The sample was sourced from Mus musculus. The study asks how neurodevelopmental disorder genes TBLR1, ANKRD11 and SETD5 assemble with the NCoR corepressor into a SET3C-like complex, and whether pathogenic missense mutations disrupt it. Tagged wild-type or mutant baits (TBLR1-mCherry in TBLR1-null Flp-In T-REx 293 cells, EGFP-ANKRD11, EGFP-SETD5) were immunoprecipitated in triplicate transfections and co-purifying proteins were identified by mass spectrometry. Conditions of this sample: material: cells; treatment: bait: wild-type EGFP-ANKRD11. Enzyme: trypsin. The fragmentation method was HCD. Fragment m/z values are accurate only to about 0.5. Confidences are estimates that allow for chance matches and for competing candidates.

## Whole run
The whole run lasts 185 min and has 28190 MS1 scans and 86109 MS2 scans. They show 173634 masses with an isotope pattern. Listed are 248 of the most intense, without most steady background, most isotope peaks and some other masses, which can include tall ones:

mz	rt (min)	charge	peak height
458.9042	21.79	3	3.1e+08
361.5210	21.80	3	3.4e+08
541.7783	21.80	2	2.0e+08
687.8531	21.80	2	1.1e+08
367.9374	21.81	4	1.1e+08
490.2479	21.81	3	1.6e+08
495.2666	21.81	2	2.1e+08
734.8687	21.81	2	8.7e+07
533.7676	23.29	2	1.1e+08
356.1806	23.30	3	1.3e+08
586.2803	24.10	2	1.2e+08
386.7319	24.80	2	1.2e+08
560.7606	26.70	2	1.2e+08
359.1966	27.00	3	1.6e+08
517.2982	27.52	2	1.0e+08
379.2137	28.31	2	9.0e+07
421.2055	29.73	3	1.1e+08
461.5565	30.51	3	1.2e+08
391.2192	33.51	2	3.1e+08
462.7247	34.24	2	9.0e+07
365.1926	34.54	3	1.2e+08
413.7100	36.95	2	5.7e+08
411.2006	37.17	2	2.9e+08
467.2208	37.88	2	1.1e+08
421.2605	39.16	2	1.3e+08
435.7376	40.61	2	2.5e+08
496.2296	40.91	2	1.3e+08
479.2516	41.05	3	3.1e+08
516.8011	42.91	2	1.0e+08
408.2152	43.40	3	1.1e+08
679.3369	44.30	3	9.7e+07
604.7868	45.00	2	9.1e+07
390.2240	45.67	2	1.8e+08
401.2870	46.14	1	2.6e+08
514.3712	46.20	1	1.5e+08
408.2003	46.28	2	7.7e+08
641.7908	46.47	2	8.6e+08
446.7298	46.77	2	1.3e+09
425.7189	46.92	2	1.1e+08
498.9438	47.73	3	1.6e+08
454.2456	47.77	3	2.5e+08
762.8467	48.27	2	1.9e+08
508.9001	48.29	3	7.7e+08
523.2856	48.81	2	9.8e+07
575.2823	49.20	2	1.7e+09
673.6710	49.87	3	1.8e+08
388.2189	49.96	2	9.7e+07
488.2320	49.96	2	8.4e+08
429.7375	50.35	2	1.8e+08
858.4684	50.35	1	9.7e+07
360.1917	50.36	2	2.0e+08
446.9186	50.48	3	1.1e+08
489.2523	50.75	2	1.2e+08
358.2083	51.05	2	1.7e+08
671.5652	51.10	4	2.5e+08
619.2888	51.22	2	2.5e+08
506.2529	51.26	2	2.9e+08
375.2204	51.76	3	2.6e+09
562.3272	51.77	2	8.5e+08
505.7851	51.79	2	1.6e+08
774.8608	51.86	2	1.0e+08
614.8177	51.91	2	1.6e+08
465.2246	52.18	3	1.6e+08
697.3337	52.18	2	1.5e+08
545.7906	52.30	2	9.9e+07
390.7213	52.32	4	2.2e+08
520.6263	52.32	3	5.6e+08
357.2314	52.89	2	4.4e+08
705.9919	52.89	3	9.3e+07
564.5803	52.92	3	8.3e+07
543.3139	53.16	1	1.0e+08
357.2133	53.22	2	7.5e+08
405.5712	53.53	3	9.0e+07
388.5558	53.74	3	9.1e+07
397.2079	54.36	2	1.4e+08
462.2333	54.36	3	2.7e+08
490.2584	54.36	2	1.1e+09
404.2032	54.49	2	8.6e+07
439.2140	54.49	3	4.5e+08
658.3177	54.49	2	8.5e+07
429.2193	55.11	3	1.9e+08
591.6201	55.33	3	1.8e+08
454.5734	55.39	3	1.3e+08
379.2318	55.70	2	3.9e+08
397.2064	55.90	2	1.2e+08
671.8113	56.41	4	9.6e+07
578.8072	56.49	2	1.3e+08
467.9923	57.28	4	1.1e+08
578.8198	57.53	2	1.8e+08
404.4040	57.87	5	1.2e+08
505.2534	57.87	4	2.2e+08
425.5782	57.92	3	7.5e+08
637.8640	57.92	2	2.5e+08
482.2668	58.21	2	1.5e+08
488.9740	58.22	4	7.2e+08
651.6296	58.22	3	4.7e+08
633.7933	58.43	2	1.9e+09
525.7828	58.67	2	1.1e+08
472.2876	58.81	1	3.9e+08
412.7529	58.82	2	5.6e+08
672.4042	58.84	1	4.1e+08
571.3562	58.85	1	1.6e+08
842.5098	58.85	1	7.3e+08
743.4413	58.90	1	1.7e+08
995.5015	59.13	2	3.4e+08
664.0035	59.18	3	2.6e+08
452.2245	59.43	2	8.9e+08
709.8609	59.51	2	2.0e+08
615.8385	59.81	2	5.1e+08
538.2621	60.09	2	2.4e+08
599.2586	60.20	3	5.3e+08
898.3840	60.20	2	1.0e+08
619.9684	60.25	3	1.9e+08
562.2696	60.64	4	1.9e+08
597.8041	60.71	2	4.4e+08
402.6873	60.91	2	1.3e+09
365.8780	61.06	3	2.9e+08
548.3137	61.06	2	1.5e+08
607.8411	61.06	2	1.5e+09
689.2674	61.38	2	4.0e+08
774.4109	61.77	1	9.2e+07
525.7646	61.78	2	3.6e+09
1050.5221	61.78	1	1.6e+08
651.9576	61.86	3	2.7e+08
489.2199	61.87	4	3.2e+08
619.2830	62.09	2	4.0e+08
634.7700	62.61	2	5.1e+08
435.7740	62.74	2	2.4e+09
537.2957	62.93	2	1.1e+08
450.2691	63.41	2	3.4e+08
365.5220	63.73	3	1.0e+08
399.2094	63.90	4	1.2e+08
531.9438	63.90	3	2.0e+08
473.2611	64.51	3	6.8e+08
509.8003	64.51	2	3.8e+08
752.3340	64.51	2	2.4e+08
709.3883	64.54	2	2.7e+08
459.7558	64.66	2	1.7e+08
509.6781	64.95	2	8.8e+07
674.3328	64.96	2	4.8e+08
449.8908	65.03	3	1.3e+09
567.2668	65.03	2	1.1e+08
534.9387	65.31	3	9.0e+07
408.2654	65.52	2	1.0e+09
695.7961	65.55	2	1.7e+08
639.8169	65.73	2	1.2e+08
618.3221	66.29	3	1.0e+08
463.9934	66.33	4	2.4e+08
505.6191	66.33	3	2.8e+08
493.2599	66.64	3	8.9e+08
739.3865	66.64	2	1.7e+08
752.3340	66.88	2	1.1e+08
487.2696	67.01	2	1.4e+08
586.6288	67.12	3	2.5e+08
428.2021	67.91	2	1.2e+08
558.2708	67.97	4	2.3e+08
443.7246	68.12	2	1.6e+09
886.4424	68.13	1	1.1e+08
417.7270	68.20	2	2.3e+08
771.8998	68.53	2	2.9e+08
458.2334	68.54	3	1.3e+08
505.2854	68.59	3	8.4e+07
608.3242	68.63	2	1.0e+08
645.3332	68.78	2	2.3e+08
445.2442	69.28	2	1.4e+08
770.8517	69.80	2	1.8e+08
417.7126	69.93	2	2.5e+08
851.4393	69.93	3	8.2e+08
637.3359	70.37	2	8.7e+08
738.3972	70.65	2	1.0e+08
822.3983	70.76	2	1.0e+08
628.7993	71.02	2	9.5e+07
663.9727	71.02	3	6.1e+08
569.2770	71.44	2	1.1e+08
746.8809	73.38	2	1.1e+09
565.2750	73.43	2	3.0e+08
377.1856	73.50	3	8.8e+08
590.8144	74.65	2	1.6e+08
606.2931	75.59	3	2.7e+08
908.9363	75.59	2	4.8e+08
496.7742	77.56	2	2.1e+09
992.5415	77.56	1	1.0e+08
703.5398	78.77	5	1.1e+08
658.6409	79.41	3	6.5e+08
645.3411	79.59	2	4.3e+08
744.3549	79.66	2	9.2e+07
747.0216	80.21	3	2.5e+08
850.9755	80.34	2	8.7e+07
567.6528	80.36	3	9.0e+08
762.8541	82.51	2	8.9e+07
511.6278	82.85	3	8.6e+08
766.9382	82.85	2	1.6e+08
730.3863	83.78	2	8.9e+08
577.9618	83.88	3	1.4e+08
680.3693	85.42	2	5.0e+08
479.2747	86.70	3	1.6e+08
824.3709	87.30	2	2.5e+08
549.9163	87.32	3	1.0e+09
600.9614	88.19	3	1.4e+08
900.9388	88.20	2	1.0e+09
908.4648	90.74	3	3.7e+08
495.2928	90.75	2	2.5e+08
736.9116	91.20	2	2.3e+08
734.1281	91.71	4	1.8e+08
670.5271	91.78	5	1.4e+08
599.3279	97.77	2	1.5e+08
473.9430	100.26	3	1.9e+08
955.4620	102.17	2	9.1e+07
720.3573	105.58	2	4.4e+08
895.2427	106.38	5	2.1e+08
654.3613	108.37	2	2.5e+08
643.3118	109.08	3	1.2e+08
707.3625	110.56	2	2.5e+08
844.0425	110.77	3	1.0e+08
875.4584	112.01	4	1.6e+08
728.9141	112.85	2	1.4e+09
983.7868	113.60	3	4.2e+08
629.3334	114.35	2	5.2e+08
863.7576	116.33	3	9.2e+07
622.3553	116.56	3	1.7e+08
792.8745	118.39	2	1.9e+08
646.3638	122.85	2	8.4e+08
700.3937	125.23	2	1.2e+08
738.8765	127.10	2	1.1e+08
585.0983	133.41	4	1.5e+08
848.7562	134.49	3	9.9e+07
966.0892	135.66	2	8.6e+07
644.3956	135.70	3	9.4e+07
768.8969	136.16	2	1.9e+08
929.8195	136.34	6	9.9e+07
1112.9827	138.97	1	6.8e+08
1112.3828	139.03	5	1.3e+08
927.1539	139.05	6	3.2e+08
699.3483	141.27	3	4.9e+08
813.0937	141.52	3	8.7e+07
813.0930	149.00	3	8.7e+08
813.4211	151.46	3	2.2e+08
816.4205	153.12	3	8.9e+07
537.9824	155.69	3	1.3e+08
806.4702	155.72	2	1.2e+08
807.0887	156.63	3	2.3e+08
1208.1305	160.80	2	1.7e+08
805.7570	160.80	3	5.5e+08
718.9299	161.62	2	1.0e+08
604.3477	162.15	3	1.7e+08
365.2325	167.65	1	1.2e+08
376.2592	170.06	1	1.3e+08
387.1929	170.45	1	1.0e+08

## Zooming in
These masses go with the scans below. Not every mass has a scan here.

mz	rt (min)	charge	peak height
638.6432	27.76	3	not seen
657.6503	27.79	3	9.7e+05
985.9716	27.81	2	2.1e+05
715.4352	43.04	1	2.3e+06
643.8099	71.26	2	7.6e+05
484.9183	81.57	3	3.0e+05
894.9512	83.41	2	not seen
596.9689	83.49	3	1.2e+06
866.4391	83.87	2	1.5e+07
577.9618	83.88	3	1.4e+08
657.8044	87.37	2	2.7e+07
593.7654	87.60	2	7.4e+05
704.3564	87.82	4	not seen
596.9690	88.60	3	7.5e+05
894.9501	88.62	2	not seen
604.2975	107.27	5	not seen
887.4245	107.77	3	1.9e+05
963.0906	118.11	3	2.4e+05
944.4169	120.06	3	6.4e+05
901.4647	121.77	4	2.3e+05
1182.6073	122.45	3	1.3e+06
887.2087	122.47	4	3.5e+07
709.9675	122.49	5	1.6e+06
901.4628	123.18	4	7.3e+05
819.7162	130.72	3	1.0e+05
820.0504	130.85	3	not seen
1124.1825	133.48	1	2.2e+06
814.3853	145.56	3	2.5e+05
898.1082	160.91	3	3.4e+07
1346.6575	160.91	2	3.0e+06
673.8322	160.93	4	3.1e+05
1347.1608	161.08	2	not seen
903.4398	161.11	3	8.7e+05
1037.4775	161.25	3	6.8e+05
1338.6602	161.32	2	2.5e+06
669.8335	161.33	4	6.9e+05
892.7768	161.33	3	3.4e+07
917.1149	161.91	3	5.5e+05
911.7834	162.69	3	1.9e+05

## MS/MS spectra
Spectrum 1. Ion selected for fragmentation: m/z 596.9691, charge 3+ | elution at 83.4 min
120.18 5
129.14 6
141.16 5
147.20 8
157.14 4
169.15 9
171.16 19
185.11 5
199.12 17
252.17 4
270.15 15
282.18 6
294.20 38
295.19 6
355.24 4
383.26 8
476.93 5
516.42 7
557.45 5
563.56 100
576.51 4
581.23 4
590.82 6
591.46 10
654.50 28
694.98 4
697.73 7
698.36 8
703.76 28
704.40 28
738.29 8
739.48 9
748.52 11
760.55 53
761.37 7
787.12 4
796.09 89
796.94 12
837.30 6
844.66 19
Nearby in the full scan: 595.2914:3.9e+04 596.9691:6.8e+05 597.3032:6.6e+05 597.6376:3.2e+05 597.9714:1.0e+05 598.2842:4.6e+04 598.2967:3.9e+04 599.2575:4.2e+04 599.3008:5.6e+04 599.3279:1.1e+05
Best hit: TPALVFEH(+57.02)VNNTDFK (confidence 0.80); TPALVFE(+57.02)HVNNTDFK (confidence 0.05)
These differ only in where the modification sits.
Peak labels (best match): 120.18 immonium F, 129.14 y(1)-H2O, 147.20 y(1), 171.16 a(2), 199.12 b(2), 252.17 b(3)-H2O, 270.15 b(3), 294.20 y(2), 355.24 a(4), 383.26 b(4), 476.93 b(8)++, 516.42 y(8)++, 563.56 y(14)+++, 654.50 y(10)++, 694.98 y(11)-H2O++, 703.76 y(11)++, 738.29 y(6), 739.48 b(13)-H2O++, 748.52 b(13)++, 760.55 y(12)++, 796.09 y(13)++, 837.30 y(7), 844.66 y(14)++

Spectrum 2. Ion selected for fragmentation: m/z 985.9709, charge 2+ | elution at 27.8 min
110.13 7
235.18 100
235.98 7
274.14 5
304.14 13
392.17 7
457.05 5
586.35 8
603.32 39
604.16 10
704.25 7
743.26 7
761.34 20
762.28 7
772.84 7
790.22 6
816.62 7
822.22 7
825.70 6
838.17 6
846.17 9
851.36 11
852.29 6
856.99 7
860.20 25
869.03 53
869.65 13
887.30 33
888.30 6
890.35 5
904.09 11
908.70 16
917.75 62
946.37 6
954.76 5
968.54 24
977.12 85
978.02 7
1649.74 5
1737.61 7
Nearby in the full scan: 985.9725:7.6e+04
Best hit: HPSQSTVC(+57.02)QK(+57.02)GTPNSASK (confidence 0.70)
Peak labels: 235.18 b(2), 304.14 b(3)-H2O, 392.17 y(4), 586.35 y(6)-NH3, 603.32 y(6), 604.16 y(6) isotope, 704.25 y(7), 743.26 y(8)-H2O, 761.34 y(8), 762.28 y(8) isotope, 825.70 y(15)++, 869.03 y(16)++, 904.09 b(17)-H2O++, 908.70 y(17)-H2O++, 917.75 y(17)++, 946.37 y(9), 977.12 p-H2O++, 1737.61 b(16)

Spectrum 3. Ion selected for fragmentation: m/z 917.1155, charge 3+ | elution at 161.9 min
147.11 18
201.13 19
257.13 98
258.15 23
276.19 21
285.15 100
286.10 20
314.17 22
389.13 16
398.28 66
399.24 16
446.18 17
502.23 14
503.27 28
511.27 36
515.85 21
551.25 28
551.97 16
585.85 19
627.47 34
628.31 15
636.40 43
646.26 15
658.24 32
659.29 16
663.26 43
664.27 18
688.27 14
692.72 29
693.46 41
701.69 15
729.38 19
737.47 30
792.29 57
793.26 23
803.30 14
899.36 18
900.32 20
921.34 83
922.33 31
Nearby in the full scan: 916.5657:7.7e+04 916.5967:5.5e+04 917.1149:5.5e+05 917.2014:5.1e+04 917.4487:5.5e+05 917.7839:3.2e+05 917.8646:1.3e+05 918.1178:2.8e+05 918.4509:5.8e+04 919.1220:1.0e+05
Best hit: (+57.02)-NILIM(+15.99)AGDEASTIAEIIEEC(+57.02)GGLEK (confidence 0.75)
Peak labels: 147.11 y(1), 257.13 a(2), 276.19 y(2), 285.15 b(2), 389.13 y(3), 398.28 b(3), 399.24 b(3) isotope, 446.18 y(4), 503.27 y(5), 511.27 b(4), 515.85 b(9)++, 551.25 b(10)++, 636.40 b(12)-H2O++, 646.26 y(6)-NH3, 658.24 b(5), 659.29 b(5) isotope, 663.26 y(6), 664.27 y(6) isotope, 701.69 b(13)++, 729.38 b(6), 737.47 b(14)++, 792.29 y(7), 793.26 y(7) isotope, 921.34 y(8), 922.33 y(8) isotope

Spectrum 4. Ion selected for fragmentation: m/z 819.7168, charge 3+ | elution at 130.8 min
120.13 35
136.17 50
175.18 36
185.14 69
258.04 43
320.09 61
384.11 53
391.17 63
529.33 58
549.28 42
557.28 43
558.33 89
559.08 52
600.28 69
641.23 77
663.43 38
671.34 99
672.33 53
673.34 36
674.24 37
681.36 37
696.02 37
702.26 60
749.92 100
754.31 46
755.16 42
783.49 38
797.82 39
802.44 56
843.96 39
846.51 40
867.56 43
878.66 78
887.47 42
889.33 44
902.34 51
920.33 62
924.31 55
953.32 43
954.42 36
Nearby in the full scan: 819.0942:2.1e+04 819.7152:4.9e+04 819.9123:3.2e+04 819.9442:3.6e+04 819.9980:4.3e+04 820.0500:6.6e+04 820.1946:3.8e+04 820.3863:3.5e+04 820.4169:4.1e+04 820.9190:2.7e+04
Best hit: FGDVPWPC(+57.02)PGGGDPEAM(+15.99)AAALVAR (confidence 0.90)
Peak labels: 120.13 immonium F, 175.18 y(1), 320.09 b(3), 529.33 y(5), 600.28 y(6), 671.34 y(7), 672.33 y(7) isotope, 702.26 b(6), 749.92 y(16)++, 878.66 y(18)++, 889.33 y(9)

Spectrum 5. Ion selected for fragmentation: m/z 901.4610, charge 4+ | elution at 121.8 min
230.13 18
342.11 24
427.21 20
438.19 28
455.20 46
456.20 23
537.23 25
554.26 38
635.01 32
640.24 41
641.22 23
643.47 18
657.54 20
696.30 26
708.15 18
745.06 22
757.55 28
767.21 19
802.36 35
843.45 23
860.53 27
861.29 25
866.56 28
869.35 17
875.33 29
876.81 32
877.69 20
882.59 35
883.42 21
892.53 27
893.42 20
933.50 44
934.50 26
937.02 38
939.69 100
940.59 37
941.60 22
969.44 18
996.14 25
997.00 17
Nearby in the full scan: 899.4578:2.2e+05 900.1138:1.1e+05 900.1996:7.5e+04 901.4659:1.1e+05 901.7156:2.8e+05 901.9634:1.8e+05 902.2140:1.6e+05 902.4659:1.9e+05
Best hit: AVGNIVTGTDEQTQVVLNC(+57.02)DALSHFPALLTH(+57.02)PK (confidence 0.20); AVGNIVTGTDEQTQVVLNC(+57.02)DVLSHFPNLLSHPK (confidence 0.15)
More than one peptide fits the precursor and some of the fragments.
Peak labels (best match): 342.11 b(4), 427.21 a(5), 438.19 y(3), 455.20 b(5), 537.23 b(6)-NH3, 554.26 b(6), 745.06 y(13)++, 802.36 y(14)++, 882.59 y(15)++, 892.53 y(23)+++, 933.50 y(8), 934.50 y(8) isotope, 939.69 y(16)++, 996.14 y(17)++

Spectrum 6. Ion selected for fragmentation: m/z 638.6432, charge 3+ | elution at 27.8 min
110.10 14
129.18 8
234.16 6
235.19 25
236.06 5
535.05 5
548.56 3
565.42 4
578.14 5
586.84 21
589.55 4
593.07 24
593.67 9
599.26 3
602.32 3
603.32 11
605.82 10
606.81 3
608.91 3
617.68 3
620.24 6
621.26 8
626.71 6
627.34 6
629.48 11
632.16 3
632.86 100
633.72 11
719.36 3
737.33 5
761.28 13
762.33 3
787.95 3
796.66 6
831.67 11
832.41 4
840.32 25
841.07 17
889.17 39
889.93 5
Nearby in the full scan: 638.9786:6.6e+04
Best hit: HPSQSTVC(+57.02)QKGTPNSASK (confidence 0.99)
Peak labels: 110.10 immonium H, 129.18 y(1)-H2O, 234.16 y(2), 235.19 b(2), 589.55 y(11)++, 593.07 y(17)+++, 603.32 y(6), 605.82 b(11)++, 620.24 b(6)-H2O, 621.26 b(6)-NH3, 632.86 p-H2O+++, 719.36 b(7)-H2O, 737.33 b(7), 761.28 y(8), 762.33 y(8) isotope, 787.95 y(15)-H2O++, 831.67 y(16)-H2O++ or b(16)-H2O++, 840.32 y(16)++, 841.07 b(16)++, 889.17 y(17)++

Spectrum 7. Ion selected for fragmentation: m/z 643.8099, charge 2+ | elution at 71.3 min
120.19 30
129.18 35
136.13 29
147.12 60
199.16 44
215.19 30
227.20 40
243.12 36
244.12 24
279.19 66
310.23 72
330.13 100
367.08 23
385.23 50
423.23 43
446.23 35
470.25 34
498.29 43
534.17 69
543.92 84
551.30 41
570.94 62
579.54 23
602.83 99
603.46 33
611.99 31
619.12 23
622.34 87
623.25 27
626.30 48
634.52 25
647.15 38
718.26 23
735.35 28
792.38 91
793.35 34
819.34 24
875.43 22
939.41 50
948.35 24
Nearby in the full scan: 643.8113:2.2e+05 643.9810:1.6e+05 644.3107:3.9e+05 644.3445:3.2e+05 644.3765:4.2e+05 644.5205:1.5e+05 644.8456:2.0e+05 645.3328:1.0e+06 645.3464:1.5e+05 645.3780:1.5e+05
Best hit: EAM(+15.99)M(+15.99)GLAQLYK (confidence 0.50); EAM(+15.99)M(+15.99)GLAQIYK (confidence 0.50)
The I/L forms fit the peaks equally well.
Peak labels (best match): 129.18 y(1)-H2O, 136.13 immonium Y, 147.12 y(1), 310.23 y(2), 330.13 b(3)-H2O, 423.23 y(3), 470.25 y(8)++, 534.17 b(5)-H2O, 543.92 y(9)++, 551.30 y(4), 579.54 y(10)++, 622.34 y(5), 623.25 y(5) isotope, 718.26 b(7)-H2O, 735.35 y(6), 792.38 y(7), 793.35 y(7) isotope, 939.41 y(8)

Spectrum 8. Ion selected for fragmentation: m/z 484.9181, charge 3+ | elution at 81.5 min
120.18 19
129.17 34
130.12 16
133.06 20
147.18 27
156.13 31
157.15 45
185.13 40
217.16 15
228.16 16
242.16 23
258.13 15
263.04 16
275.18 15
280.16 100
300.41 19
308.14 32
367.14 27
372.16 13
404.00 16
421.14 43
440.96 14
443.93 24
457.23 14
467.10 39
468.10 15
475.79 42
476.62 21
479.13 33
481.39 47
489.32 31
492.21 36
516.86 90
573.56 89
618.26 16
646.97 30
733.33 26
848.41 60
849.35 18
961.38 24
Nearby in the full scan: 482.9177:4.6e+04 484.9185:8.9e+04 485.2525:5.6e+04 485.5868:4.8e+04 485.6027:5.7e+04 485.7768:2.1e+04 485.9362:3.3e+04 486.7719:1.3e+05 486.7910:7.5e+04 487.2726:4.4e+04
Best hit: C(+57.02)FLALDDETLKK (confidence 0.99)
Peak labels: 120.18 immonium F, 129.17 y(1)-H2O, 133.06 a(1), 147.18 y(1), 258.13 y(2)-NH3, 275.18 y(2), 280.16 a(2), 308.14 b(2), 367.14 y(6)++, 421.14 b(3), 479.13 p-H2O+++, 481.39 y(8)++, 489.32 y(4), 492.21 b(4), 516.86 y(9)++, 573.56 y(10)++, 618.26 y(5), 646.97 y(11)++, 733.33 y(6), 848.41 y(7), 849.35 y(7) isotope, 961.38 y(8)

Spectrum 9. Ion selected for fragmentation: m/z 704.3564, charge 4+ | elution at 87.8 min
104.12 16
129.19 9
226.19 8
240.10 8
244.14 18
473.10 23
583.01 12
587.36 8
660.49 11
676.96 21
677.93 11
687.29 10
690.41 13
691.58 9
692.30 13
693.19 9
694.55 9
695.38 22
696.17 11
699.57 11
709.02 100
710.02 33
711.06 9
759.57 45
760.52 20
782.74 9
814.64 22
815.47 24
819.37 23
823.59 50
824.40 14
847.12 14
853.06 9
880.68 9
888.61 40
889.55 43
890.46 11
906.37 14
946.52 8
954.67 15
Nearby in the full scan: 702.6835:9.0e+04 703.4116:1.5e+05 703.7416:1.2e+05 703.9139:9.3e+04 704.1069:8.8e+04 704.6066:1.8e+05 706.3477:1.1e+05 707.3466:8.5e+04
Best hit: EQTLHTPVMMQTPQLTSTIM(+15.99)REPK as its M+1 isotope (confidence 0.98)
Peak labels: 104.12 immonium M, 226.19 y(2)-H2O, 240.10 b(2)-H2O, 244.14 y(2), 473.10 y(12)+++, 660.49 y(11)++, 690.41 b(12)-H2O++, 692.30 b(6)-H2O, 709.02 y(12)++, 759.57 y(13)++, 814.64 b(21)+++ or y(14)-H2O++, 819.37 y(21)+++, 823.59 y(14)++, 853.06 y(22)+++, 888.61 y(15)++, 906.37 b(8), 954.67 y(16)++

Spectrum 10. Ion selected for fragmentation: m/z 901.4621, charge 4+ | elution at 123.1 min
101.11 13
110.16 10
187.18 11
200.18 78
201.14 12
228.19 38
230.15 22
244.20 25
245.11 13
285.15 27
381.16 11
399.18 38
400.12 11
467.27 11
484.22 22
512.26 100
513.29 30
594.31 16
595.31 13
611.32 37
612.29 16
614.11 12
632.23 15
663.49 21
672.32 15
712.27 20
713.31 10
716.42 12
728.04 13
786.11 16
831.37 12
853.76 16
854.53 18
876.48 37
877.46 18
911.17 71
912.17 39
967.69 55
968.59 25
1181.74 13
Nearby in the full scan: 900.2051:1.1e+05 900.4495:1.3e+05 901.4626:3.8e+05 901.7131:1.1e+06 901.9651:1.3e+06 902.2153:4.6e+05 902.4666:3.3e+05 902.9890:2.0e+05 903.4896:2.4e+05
Best hit: (+57.02)-AVGNIVTGTDEQTQVVLNC(+57.02)DALSHFPALLTHPK (confidence 0.40)
Peak labels: 101.11 a(1), 110.16 immonium H, 200.18 a(2), 228.19 b(2), 244.20 y(2), 285.15 b(3), 381.16 y(3), 399.18 b(4), 400.12 b(4) isotope, 484.22 a(5), 512.26 b(5), 513.29 b(5) isotope, 594.31 b(6)-NH3, 595.31 y(5), 611.32 b(6), 612.29 b(6) isotope, 712.27 b(7), 713.31 b(7) isotope, 716.42 y(13)++, 876.48 y(8), 877.46 y(8) isotope, 911.17 y(16)++, 967.69 y(17)++

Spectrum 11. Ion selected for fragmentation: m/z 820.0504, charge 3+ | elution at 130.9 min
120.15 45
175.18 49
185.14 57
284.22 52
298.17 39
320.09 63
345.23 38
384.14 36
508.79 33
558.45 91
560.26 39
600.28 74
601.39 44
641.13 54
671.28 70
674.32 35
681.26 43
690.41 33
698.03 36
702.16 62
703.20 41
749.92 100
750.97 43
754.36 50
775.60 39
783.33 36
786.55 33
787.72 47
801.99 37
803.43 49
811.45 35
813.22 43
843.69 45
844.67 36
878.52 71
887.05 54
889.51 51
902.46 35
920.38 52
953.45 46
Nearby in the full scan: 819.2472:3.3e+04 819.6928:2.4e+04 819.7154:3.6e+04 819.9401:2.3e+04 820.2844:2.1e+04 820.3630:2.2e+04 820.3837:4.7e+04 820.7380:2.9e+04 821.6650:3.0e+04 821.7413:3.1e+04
Best hit: FGDVPWPC(+57.02)PGGGDPEAM(+15.99)AAALVAR as its M+1 isotope (confidence 0.90)
Peak labels: 120.15 immonium F, 175.18 y(1), 320.09 b(3), 345.23 y(3), 600.28 y(6), 671.28 y(7), 702.16 b(6), 749.92 y(16)++, 878.52 y(18)++, 889.51 y(9)

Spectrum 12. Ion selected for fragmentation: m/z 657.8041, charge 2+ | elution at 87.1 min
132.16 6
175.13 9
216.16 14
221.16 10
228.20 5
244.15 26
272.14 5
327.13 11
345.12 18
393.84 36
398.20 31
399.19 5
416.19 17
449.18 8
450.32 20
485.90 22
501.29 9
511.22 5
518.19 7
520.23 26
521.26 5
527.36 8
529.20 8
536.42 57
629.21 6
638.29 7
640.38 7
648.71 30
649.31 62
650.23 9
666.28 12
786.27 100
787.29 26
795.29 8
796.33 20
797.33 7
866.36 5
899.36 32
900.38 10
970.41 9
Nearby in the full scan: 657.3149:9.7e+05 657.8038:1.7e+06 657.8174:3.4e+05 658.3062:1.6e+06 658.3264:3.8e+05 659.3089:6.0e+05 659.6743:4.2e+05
Best hit: GWTALHEAC(+57.02)NR (confidence 0.99)
Peak labels: 175.13 y(1), 216.16 a(2), 244.15 b(2), 272.14 y(2)-NH3, 327.13 b(3)-H2O, 345.12 b(3), 393.84 y(6)++, 398.20 b(4)-H2O or b(7)++, 416.19 b(4), 449.18 y(3), 450.32 y(7)++, 485.90 y(8)++, 501.29 a(5), 511.22 b(5)-H2O, 520.23 y(4), 521.26 y(4) isotope, 527.36 y(9)-H2O++, 529.20 b(5), 536.42 y(9)++, 629.21 y(10)++, 638.29 a(6), 648.71 p-H2O++, 666.28 b(6), 786.27 y(6), 787.29 y(6) isotope, 795.29 b(7), 866.36 b(8), 899.36 y(7), 900.38 y(7) isotope, 970.41 y(8)

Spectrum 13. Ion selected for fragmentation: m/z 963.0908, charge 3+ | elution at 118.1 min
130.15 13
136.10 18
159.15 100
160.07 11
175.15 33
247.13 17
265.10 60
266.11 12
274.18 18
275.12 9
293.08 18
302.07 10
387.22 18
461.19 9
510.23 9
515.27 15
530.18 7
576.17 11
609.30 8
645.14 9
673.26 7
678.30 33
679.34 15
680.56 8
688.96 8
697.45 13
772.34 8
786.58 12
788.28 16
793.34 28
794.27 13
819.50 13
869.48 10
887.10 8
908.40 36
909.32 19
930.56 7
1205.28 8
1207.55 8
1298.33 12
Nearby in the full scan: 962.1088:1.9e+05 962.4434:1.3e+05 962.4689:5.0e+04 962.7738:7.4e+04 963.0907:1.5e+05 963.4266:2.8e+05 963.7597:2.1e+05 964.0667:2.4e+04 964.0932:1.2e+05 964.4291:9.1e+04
Best hit: EYWDYESH(+57.02)VVEWGNQDDYQLVR (confidence 0.45); EYWDYESHVVE(+57.02)WGNQDDYQLVR (confidence 0.10); EYWDYE(+57.02)SHVVEWGNQDDYQLVR (confidence 0.10); EYWD(+57.02)YESHVVEWGNQDDYQLVR (confidence 0.05)
These differ only in where the modification sits.
Peak labels (best match): 136.10 immonium Y, 159.15 immonium W, 175.15 y(1), 265.10 a(2), 274.18 y(2), 293.08 b(2), 387.22 y(3), 461.19 b(3)-H2O, 515.27 y(4), 576.17 b(4)-H2O, 678.30 y(5), 679.34 y(5) isotope, 697.45 y(11)++, 793.34 y(6), 794.27 y(6) isotope, 869.48 b(13)++, 908.40 y(7), 909.32 y(7) isotope, 1205.28 y(19)++, 1207.55 y(10)

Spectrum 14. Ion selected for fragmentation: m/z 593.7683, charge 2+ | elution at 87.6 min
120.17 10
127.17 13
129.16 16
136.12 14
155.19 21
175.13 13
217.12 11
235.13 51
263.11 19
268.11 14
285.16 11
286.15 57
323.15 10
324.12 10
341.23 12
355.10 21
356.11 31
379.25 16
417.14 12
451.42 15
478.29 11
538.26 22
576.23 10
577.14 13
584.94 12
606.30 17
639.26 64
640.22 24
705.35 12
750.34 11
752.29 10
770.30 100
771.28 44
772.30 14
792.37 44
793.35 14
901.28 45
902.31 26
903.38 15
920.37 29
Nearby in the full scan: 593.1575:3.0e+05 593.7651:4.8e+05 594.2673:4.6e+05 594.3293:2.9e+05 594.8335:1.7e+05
Best hit: GDLMMTSFER (confidence 0.99)
Peak labels: 120.17 immonium F, 175.13 y(1), 268.11 b(3)-H2O, 286.15 b(3), 417.14 b(4), 451.42 y(7)++, 538.26 y(4), 584.94 p-H2O++, 639.26 y(5), 640.22 y(5) isotope, 752.29 y(6)-H2O, 770.30 y(6), 771.28 y(6) isotope, 901.28 y(7), 902.31 y(7) isotope

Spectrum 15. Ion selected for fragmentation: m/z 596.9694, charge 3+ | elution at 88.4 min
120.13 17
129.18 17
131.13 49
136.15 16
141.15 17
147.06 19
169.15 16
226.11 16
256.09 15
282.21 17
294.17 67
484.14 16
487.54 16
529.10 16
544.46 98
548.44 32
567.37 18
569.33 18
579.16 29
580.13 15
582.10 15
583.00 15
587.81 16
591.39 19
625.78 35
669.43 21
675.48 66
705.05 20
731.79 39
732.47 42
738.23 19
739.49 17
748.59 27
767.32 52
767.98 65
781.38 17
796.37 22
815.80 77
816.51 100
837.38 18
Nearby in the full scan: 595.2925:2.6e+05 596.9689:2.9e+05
Best hit: (+57.02)-TPALVFEHVNNTDFK (confidence 0.55)
Peak labels: 120.13 immonium F, 131.13 a(1), 147.06 y(1), 256.09 b(2), 294.17 y(2), 544.46 y(14)+++, 625.78 y(10)++, 675.48 y(11)++, 731.79 y(12)++, 738.23 y(6), 739.49 b(13)-H2O++, 748.59 b(13)++, 767.32 y(13)++, 815.80 y(14)++, 837.38 y(7)

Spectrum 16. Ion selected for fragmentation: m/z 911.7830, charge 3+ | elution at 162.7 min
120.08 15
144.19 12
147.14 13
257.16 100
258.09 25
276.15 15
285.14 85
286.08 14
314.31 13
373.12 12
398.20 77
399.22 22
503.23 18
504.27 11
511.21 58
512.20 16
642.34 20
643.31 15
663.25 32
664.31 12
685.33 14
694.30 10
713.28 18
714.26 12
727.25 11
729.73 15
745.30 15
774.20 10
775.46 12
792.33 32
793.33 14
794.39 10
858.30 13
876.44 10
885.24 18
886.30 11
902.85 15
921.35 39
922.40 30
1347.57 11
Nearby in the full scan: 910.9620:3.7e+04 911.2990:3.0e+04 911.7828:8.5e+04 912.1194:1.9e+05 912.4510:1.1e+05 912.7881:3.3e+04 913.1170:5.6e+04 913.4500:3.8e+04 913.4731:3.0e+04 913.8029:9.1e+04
Best hit: (+57.02)-NILIMAGDEASTIAEIIEEC(+57.02)GGLEK (confidence 0.75)
Peak labels: 147.14 y(1), 257.16 a(2), 276.15 y(2), 285.14 b(2), 398.20 b(3), 399.22 b(3) isotope, 503.23 y(5), 511.21 b(4), 512.20 b(4) isotope, 642.34 b(5), 663.25 y(6), 664.31 y(6) isotope, 694.30 b(13)++, 713.28 b(6), 729.73 b(14)++, 774.20 y(7)-H2O, 792.33 y(7), 793.33 y(7) isotope, 921.35 y(8), 1347.57 y(12)

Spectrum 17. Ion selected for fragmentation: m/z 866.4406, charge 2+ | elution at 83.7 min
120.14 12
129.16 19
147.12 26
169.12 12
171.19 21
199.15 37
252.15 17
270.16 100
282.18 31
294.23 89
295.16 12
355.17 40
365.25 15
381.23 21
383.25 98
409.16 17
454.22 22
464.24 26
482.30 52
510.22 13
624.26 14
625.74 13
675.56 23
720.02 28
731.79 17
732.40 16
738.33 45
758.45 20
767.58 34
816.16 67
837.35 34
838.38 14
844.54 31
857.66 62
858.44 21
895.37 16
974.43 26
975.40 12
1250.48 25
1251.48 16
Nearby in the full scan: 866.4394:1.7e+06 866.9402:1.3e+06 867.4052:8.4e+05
Best hit: TPALVFEHVNNTDFK (confidence 0.99)
Peak labels: 120.14 immonium F, 129.16 y(1)-H2O, 147.12 y(1), 171.19 a(2), 199.15 b(2), 252.15 b(3)-H2O, 270.16 b(3), 294.23 y(2), 365.25 b(4)-H2O, 383.25 b(4), 409.16 y(3), 454.22 a(5), 464.24 b(5)-H2O, 482.30 b(5), 510.22 y(4), 624.26 y(5), 625.74 y(10)++, 675.56 y(11)++, 720.02 b(13)++, 731.79 y(12)++, 738.33 y(6), 758.45 b(7), 767.58 y(13)++, 816.16 y(14)++, 837.35 y(7), 838.38 y(7) isotope, 857.66 p-H2O++, 895.37 b(8), 974.43 y(8), 975.40 y(8) isotope, 1250.48 y(10), 1251.48 y(10) isotope

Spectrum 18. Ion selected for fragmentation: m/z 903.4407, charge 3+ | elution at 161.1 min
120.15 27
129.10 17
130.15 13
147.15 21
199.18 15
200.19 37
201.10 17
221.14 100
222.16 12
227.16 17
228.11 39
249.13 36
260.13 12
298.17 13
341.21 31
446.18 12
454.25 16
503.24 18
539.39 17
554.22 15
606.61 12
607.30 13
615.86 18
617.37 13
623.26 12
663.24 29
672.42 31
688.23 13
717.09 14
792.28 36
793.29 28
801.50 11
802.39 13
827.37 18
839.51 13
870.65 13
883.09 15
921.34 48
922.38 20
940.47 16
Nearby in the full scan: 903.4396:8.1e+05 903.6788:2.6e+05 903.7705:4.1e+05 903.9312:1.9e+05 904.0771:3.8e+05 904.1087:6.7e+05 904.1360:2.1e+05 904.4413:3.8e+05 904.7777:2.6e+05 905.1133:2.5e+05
Best hit: NILIM(+31.99)AGDEASTIAEIIEEC(+57.02)GGLEK (confidence 0.40)
Peak labels: 129.10 y(1)-H2O, 147.15 y(1), 200.19 a(2), 228.11 b(2), 341.21 b(3), 446.18 y(4), 454.25 b(4), 503.24 y(5), 615.86 b(12)-H2O++, 617.37 b(5), 663.24 y(6), 672.42 b(13)-H2O++, 688.23 b(6), 717.09 b(14)++, 792.28 y(7), 921.34 y(8), 922.38 y(8) isotope

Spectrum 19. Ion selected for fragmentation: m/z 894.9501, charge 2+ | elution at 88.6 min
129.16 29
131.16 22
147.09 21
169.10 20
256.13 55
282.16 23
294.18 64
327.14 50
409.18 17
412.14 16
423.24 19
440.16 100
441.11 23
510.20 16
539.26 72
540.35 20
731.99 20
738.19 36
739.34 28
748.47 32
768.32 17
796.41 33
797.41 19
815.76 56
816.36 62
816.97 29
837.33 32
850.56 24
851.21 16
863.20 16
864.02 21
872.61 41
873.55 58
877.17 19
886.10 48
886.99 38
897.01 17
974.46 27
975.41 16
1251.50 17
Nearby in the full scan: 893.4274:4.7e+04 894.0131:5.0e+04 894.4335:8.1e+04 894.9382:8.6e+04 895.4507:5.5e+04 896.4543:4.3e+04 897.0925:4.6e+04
Relative to scan 17, this peptide measures about 57.02 Da heavier. The peaks in common include that scan's y(2), y(3), y(4), y(6), y(7), y(8), y(12)++ and y(14)++. Moved by the same mass, divided by the ion's charge: scan 17's b(2) to 256.13, b(3) to 327.14, b(4) to 440.16, b(5) to 539.26, b(13)++ to 748.47.
Best hit: (+57.02)-TPALVFEHVNNTDFK (confidence 0.70)
Peak labels: 129.16 y(1)-H2O, 131.16 a(1), 147.09 y(1), 256.13 b(2), 294.18 y(2), 327.14 b(3), 409.18 y(3), 412.14 a(4), 423.24 b(4)-NH3, 440.16 b(4), 441.11 b(4) isotope, 510.20 y(4), 539.26 b(5), 540.35 b(5) isotope, 731.99 y(12)++, 738.19 y(6), 748.47 b(13)++, 816.36 y(14)++, 837.33 y(7), 886.10 p-H2O++, 974.46 y(8), 975.41 y(8) isotope

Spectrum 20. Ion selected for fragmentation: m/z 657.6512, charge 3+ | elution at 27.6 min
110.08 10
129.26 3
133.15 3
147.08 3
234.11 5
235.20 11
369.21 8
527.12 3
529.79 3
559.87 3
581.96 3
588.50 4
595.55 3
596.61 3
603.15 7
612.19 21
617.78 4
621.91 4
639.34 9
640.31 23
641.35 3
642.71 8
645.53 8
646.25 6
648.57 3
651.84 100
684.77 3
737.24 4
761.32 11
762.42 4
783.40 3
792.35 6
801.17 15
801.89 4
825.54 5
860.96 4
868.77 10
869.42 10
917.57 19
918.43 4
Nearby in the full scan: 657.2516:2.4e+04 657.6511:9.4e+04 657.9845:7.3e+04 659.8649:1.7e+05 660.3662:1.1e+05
Best hit: HPSQSTVC(+57.02)QK(+57.02)GTPNSASK (confidence 0.40)
Peak labels: 110.08 immonium H, 147.08 y(1), 234.11 y(2), 235.20 b(2), 369.21 b(7)++, 603.15 y(6), 612.19 y(17)+++, 617.78 y(11)++, 651.84 p-H2O+++, 684.77 b(12)++, 737.24 b(7), 761.32 y(8), 762.42 y(8) isotope, 868.77 y(16)++, 917.57 y(17)++

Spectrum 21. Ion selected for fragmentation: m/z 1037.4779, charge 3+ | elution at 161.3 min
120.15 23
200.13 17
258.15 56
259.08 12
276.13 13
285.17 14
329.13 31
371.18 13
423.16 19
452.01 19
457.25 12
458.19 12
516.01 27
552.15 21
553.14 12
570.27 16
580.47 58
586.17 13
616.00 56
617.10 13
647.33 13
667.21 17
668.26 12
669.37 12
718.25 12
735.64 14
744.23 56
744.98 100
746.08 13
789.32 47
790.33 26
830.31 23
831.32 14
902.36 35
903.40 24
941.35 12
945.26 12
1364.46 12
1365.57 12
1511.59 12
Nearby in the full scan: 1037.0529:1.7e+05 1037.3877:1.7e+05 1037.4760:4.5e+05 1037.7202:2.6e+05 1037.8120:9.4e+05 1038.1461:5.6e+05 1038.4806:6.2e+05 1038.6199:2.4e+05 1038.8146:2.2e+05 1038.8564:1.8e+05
Best hit: LPGYTDAALQEAQEIFGVDFDYDEFEK (confidence 0.90)
Peak labels: 120.15 immonium F, 276.13 y(2), 423.16 y(3), 552.15 y(4), 580.47 b(11)++, 616.00 b(12)++, 647.33 b(6), 667.21 y(5), 718.25 b(7), 744.23 b(14)++, 789.32 b(8), 790.33 b(8) isotope, 830.31 y(6), 831.32 y(6) isotope, 902.36 b(9), 903.40 b(9) isotope, 941.35 y(15)++, 945.26 y(7)

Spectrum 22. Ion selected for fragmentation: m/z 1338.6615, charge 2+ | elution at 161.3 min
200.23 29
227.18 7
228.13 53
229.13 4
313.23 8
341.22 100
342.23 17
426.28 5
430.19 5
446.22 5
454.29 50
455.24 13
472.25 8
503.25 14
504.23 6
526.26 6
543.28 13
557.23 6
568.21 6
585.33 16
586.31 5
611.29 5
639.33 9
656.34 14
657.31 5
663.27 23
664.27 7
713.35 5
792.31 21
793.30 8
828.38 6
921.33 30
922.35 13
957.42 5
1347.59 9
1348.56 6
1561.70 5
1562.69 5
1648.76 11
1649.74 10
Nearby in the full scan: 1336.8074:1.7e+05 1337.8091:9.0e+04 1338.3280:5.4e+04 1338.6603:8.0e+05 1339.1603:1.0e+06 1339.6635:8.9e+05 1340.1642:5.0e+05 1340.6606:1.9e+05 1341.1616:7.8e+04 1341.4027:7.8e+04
Best hit: NILIMAGDEASTIAEIIEEC(+57.02)GGLEK (confidence 0.99)
Peak labels: 200.23 a(2), 228.13 b(2), 313.23 a(3), 341.22 b(3), 426.28 a(4), 446.22 y(4), 454.29 b(4), 455.24 b(4) isotope, 503.25 y(5), 557.23 a(5), 568.21 b(5)-NH3, 585.33 b(5), 586.31 b(5) isotope, 639.33 b(6)-NH3, 656.34 b(6), 657.31 b(6) isotope, 663.27 y(6), 664.27 y(6) isotope, 713.35 b(7), 792.31 y(7), 793.30 y(7) isotope, 828.38 b(8), 921.33 y(8), 922.35 y(8) isotope, 957.42 b(9), 1347.59 y(12), 1348.56 y(12) isotope, 1561.70 y(14), 1562.69 y(14) isotope, 1648.76 y(15), 1649.74 y(15) isotope

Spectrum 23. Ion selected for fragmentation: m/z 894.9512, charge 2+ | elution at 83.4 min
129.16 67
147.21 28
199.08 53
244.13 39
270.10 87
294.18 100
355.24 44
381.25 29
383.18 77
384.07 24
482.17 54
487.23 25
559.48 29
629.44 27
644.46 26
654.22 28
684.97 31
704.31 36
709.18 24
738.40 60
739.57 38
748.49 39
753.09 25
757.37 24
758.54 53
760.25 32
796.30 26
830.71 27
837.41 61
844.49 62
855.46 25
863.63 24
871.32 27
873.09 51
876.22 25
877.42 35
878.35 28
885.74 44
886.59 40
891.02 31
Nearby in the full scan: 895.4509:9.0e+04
Compared with scan 17, the neutral mass is about 57.02 Da heavier. Shared peaks include that scan's b(3), b(4), b(5), b(7), y(1), y(2), y(6) and y(7). Shifted by that mass, divided by the ion's charge: scan 17's b(13)++ to 748.49, y(10)++ to 654.22, y(11)++ to 704.31, y(14)++ to 844.49.
Best hit: TPALVFEH(+57.02)VNNTDFK (confidence 0.80); TPALVFE(+57.02)HVNNTDFK (confidence 0.10)
These differ only in where the modification sits.
Peak labels (best match): 129.16 y(1)-H2O, 147.21 y(1), 199.08 b(2), 270.10 b(3), 294.18 y(2), 355.24 a(4), 383.18 b(4), 384.07 b(4) isotope, 482.17 b(5), 629.44 b(6), 654.22 y(10)++, 704.31 y(11)++, 738.40 y(6), 748.49 b(13)++, 758.54 b(7), 837.41 y(7), 844.49 y(14)++, 885.74 p-H2O++

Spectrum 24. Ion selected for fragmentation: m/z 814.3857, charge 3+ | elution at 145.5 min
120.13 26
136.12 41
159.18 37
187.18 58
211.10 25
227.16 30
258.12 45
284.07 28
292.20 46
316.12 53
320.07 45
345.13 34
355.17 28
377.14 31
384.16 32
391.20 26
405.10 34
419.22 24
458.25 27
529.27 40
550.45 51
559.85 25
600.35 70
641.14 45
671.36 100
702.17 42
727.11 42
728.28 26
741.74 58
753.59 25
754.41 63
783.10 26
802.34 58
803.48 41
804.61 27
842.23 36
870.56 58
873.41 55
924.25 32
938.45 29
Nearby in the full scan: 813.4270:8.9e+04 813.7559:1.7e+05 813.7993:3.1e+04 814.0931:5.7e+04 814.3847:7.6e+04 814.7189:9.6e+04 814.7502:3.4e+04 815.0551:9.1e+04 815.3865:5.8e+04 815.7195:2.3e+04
Against scan 4, this peptide measures about 15.99 Da lighter. The peaks in common include that scan's b(3), b(6), y(5), y(6) and y(7). Moved by the same mass, divided by the ion's charge: that scan's y(9) to 873.41, y(16)++ to 741.74, y(18)++ to 870.56.
Best hit: FGDVPWPC(+57.02)PGGGDPEAMAAALVAR (confidence 0.99)
Peak labels: 120.13 immonium F, 159.18 immonium W, 320.07 b(3), 345.13 y(3), 391.20 a(4) or b(7)-H2O++, 419.22 b(4), 458.25 y(4), 529.27 y(5), 550.45 y(11)++, 600.35 y(6), 671.36 y(7), 702.17 b(6), 741.74 y(16)++, 802.34 y(8), 870.56 y(18)++, 873.41 y(9)

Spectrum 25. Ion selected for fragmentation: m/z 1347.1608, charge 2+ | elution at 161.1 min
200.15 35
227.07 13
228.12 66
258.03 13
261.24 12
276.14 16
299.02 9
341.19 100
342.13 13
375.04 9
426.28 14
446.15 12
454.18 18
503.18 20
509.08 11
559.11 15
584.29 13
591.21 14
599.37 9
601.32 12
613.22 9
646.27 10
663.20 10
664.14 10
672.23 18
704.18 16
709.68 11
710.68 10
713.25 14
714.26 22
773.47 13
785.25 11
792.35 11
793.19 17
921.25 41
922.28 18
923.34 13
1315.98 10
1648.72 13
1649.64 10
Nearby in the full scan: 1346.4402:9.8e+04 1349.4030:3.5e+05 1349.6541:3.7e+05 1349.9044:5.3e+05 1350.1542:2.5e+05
Best hit: NILIM(+15.99)AGDEASTIAEIIEEC(+57.02)GGLEK as its M+1 isotope (confidence 0.99)
Peak labels: 200.15 a(2), 228.12 b(2), 258.03 y(2)-H2O, 276.14 y(2), 341.19 b(3), 426.28 a(4), 446.15 y(4), 454.18 b(4), 503.18 y(5), 584.29 b(5)-NH3, 601.32 b(5), 646.27 y(6)-NH3, 663.20 y(6), 672.23 b(6), 792.35 y(7), 921.25 y(8), 922.28 y(8) isotope, 1648.72 y(15), 1649.64 y(15) isotope

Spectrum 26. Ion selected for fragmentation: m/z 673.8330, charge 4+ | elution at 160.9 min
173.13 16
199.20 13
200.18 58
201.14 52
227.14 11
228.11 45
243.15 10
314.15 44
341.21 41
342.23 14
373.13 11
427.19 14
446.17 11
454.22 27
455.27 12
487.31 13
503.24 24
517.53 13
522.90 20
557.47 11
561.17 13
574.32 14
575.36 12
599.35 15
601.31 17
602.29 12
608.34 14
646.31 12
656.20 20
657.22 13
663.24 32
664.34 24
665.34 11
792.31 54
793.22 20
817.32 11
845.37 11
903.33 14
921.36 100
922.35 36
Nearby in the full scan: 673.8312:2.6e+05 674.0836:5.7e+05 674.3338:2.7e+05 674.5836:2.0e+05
Relative to scan 22, the neutral mass is about 15.99 Da heavier. The peaks in common include that scan's b(2), b(3), b(4), y(4), y(5), y(6), y(7) and y(8). Shifted by that mass: that scan's b(5) to 601.31.
Best hit: NILIM(+15.99)AGDEASTIAEIIEEC(+57.02)GGLEK (confidence 0.90)
Peak labels: 200.18 a(2), 228.11 b(2), 341.21 b(3), 446.17 y(4), 454.22 b(4), 487.31 b(9)++, 503.24 y(5), 522.90 b(10)++, 574.32 y(10)++, 601.31 b(5), 663.24 y(6), 792.31 y(7), 793.22 y(7) isotope, 903.33 y(8)-H2O, 921.36 y(8), 922.35 y(8) isotope

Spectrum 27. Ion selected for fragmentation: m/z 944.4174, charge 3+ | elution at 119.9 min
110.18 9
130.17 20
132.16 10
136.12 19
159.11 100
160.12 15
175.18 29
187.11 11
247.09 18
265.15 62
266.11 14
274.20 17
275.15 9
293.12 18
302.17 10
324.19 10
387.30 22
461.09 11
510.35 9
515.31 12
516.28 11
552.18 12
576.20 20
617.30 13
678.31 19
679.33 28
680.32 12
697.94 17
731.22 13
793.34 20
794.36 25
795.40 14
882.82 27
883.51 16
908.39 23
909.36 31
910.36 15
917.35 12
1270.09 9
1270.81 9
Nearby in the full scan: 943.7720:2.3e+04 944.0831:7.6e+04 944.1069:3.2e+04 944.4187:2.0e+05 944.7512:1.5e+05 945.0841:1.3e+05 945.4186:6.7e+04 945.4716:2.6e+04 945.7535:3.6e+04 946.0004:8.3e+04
Best hit: EYWDYESHVVEWGNQDDYQLVR as its M+1 isotope (confidence 0.75); EYWDYESHVVEWGNQDDYQ(+0.98)LVR (confidence 0.05)
The extra dalton could be deamidation or an isotope peak.
Peak labels (best match): 110.18 immonium H, 136.12 immonium Y, 159.11 immonium W, 175.18 y(1), 265.15 a(2), 274.20 y(2), 293.12 b(2), 387.30 y(3), 461.09 b(3)-H2O, 515.31 y(4), 576.20 b(4)-H2O or y(9)++, 678.31 y(5), 793.34 y(6), 908.39 y(7)

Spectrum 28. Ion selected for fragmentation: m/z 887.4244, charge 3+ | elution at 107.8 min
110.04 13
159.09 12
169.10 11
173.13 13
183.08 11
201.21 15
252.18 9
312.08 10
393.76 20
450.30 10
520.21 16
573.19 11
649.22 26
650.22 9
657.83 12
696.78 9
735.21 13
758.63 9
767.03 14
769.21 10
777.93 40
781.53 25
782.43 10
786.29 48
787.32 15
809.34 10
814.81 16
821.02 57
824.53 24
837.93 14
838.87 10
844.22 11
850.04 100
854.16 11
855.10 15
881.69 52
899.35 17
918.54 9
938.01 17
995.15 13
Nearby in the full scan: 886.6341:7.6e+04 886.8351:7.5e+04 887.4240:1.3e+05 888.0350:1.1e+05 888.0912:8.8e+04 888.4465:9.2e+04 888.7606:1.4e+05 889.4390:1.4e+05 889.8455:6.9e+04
Relative to scan 12, the neutral mass is about 1345.66 Da heavier. The peaks in common include scan 12's y(4), y(7) and y(7)++.
Best hit: ISEGADVNVKDFAGWTALHEAC(+57.02)NR (confidence 0.90)
Peak labels: 110.04 immonium H, 159.09 immonium W, 173.13 a(2), 183.08 b(2)-H2O, 201.21 b(2), 312.08 b(3)-H2O, 393.76 y(6)++ or b(8)++, 450.30 y(7)++, 520.21 y(4), 573.19 b(6), 649.22 y(5), 650.22 y(5) isotope, 657.83 y(11)++ or y(17)-H2O+++, 696.78 y(18)+++, 735.21 y(19)+++, 767.03 y(13)++, 769.21 y(6)-NH3 or b(8)-NH3, 777.93 y(21)+++, 786.29 y(6) or b(8), 821.02 y(22)+++, 824.53 y(14)++, 850.04 y(23)+++, 899.35 y(7), 938.01 y(16)++ or b(18)++, 995.15 y(17)++

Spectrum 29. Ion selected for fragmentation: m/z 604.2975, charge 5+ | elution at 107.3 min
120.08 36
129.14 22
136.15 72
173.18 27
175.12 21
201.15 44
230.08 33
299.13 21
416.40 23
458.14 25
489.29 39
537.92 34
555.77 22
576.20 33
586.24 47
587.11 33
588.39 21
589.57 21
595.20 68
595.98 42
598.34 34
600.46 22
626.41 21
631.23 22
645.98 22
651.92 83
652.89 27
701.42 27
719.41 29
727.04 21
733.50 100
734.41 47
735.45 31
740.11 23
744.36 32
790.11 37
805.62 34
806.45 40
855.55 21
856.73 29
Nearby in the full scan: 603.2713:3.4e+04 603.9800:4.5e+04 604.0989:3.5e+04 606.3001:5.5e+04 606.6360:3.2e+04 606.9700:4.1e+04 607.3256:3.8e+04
Best hit: VEESGEHVILGTGELYLDC(+57.02)VM(+15.99)HDLRK as its M+2 isotope (confidence 0.90)
Peak labels: 129.14 y(1)-H2O, 136.15 immonium Y, 201.15 a(2), 416.40 y(3), 537.92 y(8)++, 600.46 p-H2O^5, 626.41 b(12)++, 631.23 b(6), 645.98 b(13)-H2O++, 651.92 y(10)++, 719.41 b(14)++, 733.50 y(11)++

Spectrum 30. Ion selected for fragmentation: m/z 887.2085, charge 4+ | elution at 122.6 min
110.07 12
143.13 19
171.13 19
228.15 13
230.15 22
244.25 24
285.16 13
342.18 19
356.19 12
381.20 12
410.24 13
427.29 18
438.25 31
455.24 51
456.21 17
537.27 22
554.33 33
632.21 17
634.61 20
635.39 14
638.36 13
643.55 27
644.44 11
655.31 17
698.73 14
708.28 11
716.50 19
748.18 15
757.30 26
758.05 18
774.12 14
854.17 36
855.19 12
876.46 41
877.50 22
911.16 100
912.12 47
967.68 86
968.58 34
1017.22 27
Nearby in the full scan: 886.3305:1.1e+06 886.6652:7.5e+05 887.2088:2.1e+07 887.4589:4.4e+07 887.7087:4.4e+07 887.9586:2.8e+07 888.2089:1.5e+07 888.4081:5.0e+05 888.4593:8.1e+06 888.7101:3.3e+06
Best hit: AVGNIVTGTDEQTQVVLNC(+57.02)DALSHFPALLTHPK (confidence 0.99)
Peak labels: 110.07 immonium H, 143.13 a(2), 171.13 b(2), 228.15 b(3), 244.25 y(2), 342.18 b(4), 381.20 y(3), 427.29 a(5), 438.25 b(5)-NH3, 455.24 b(5), 456.21 b(5) isotope, 537.27 b(6)-NH3, 554.33 b(6), 638.36 b(7)-NH3, 655.31 b(7), 716.50 y(13)++, 774.12 y(14)++, 854.17 y(15)++, 876.46 y(8), 877.50 y(8) isotope, 911.16 y(16)++, 967.68 y(17)++, 1017.22 y(18)++

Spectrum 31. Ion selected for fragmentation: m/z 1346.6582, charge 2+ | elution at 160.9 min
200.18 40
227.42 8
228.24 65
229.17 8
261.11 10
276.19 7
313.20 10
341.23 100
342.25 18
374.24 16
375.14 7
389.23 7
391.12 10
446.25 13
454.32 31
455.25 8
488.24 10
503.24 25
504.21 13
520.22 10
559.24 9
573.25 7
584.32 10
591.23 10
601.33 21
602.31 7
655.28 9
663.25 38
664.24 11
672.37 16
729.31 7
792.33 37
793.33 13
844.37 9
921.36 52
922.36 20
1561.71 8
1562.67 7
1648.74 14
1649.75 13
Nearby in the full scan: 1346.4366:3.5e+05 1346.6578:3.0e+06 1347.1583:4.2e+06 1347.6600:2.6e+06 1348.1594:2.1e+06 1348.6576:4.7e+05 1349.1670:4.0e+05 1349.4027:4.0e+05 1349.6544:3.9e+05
The same neutral mass as scan 26, at another charge and at about the same time. The peaks in common include that scan's b(3), b(4), b(5), y(4), y(5), y(6), y(7) and y(8).
Best hit: NILIM(+15.99)AGDEASTIAEIIEEC(+57.02)GGLEK (confidence 0.99)
Peak labels: 200.18 a(2), 228.24 b(2), 276.19 y(2), 313.20 a(3), 341.23 b(3), 389.23 y(3), 446.25 y(4), 454.32 b(4), 455.25 b(4) isotope, 503.24 y(5), 573.25 a(5), 584.32 b(5)-NH3, 601.33 b(5), 602.31 b(5) isotope, 655.28 b(6)-NH3, 663.25 y(6), 664.24 y(6) isotope, 672.37 b(6), 729.31 b(7), 792.33 y(7), 793.33 y(7) isotope, 844.37 b(8), 921.36 y(8), 922.36 y(8) isotope, 1561.71 y(14), 1562.67 y(14) isotope, 1648.74 y(15), 1649.75 y(15) isotope

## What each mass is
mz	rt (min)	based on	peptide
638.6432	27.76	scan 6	HPSQSTVC(+57.02)QKGTPNSASK
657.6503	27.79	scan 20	HPSQSTVC(+57.02)QK(+57.02)GTPNSASK (only a guess)
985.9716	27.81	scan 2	HPSQSTVC(+57.02)QK(+57.02)GTPNSASK (uncertain)
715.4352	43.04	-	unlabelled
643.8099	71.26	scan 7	EAM(+15.99)M(+15.99)GLAQLYK (I or L uncertain)
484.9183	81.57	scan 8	C(+57.02)FLALDDETLKK
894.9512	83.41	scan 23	TPALVFEH(+57.02)VNNTDFK (site uncertain)
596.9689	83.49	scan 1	TPALVFEH(+57.02)VNNTDFK (site uncertain)
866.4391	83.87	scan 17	TPALVFEHVNNTDFK
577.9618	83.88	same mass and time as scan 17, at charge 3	TPALVFEHVNNTDFK
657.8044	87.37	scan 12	GWTALHEAC(+57.02)NR
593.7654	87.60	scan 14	GDLMMTSFER
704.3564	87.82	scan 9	EQTLHTPVMMQTPQLTSTIM(+15.99)REPK as its M+1 isotope
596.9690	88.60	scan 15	(+57.02)-TPALVFEHVNNTDFK (uncertain)
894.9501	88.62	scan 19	(+57.02)-TPALVFEHVNNTDFK (uncertain)
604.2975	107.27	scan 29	VEESGEHVILGTGELYLDC(+57.02)VM(+15.99)HDLRK as its M+2 isotope
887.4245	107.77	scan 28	ISEGADVNVKDFAGWTALHEAC(+57.02)NR
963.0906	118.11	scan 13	EYWDYESH(+57.02)VVEWGNQDDYQLVR (only a guess)
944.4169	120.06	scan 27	EYWDYESHVVEWGNQDDYQLVR as its M+1 isotope (uncertain)
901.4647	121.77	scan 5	AVGNIVTGTDEQTQVVLNC(+57.02)DALSHFPALLTH(+57.02)PK (only a guess)
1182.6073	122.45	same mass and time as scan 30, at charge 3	AVGNIVTGTDEQTQVVLNC(+57.02)DALSHFPALLTHPK
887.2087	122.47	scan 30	AVGNIVTGTDEQTQVVLNC(+57.02)DALSHFPALLTHPK
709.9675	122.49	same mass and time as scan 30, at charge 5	AVGNIVTGTDEQTQVVLNC(+57.02)DALSHFPALLTHPK
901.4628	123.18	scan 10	(+57.02)-AVGNIVTGTDEQTQVVLNC(+57.02)DALSHFPALLTHPK (only a guess)
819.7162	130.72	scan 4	FGDVPWPC(+57.02)PGGGDPEAM(+15.99)AAALVAR
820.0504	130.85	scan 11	FGDVPWPC(+57.02)PGGGDPEAM(+15.99)AAALVAR as its M+1 isotope
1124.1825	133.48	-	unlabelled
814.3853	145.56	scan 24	FGDVPWPC(+57.02)PGGGDPEAMAAALVAR
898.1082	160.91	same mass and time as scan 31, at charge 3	NILIM(+15.99)AGDEASTIAEIIEEC(+57.02)GGLEK
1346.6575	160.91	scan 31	NILIM(+15.99)AGDEASTIAEIIEEC(+57.02)GGLEK
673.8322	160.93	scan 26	NILIM(+15.99)AGDEASTIAEIIEEC(+57.02)GGLEK
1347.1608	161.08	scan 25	NILIM(+15.99)AGDEASTIAEIIEEC(+57.02)GGLEK as its M+1 isotope
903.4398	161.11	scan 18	NILIM(+31.99)AGDEASTIAEIIEEC(+57.02)GGLEK (only a guess)
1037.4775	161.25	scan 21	LPGYTDAALQEAQEIFGVDFDYDEFEK
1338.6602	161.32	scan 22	NILIMAGDEASTIAEIIEEC(+57.02)GGLEK
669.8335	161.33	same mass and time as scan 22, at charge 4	NILIMAGDEASTIAEIIEEC(+57.02)GGLEK
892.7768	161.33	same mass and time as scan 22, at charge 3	NILIMAGDEASTIAEIIEEC(+57.02)GGLEK
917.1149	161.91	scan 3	(+57.02)-NILIM(+15.99)AGDEASTIAEIIEEC(+57.02)GGLEK (uncertain)
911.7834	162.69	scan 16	(+57.02)-NILIMAGDEASTIAEIIEEC(+57.02)GGLEK (uncertain)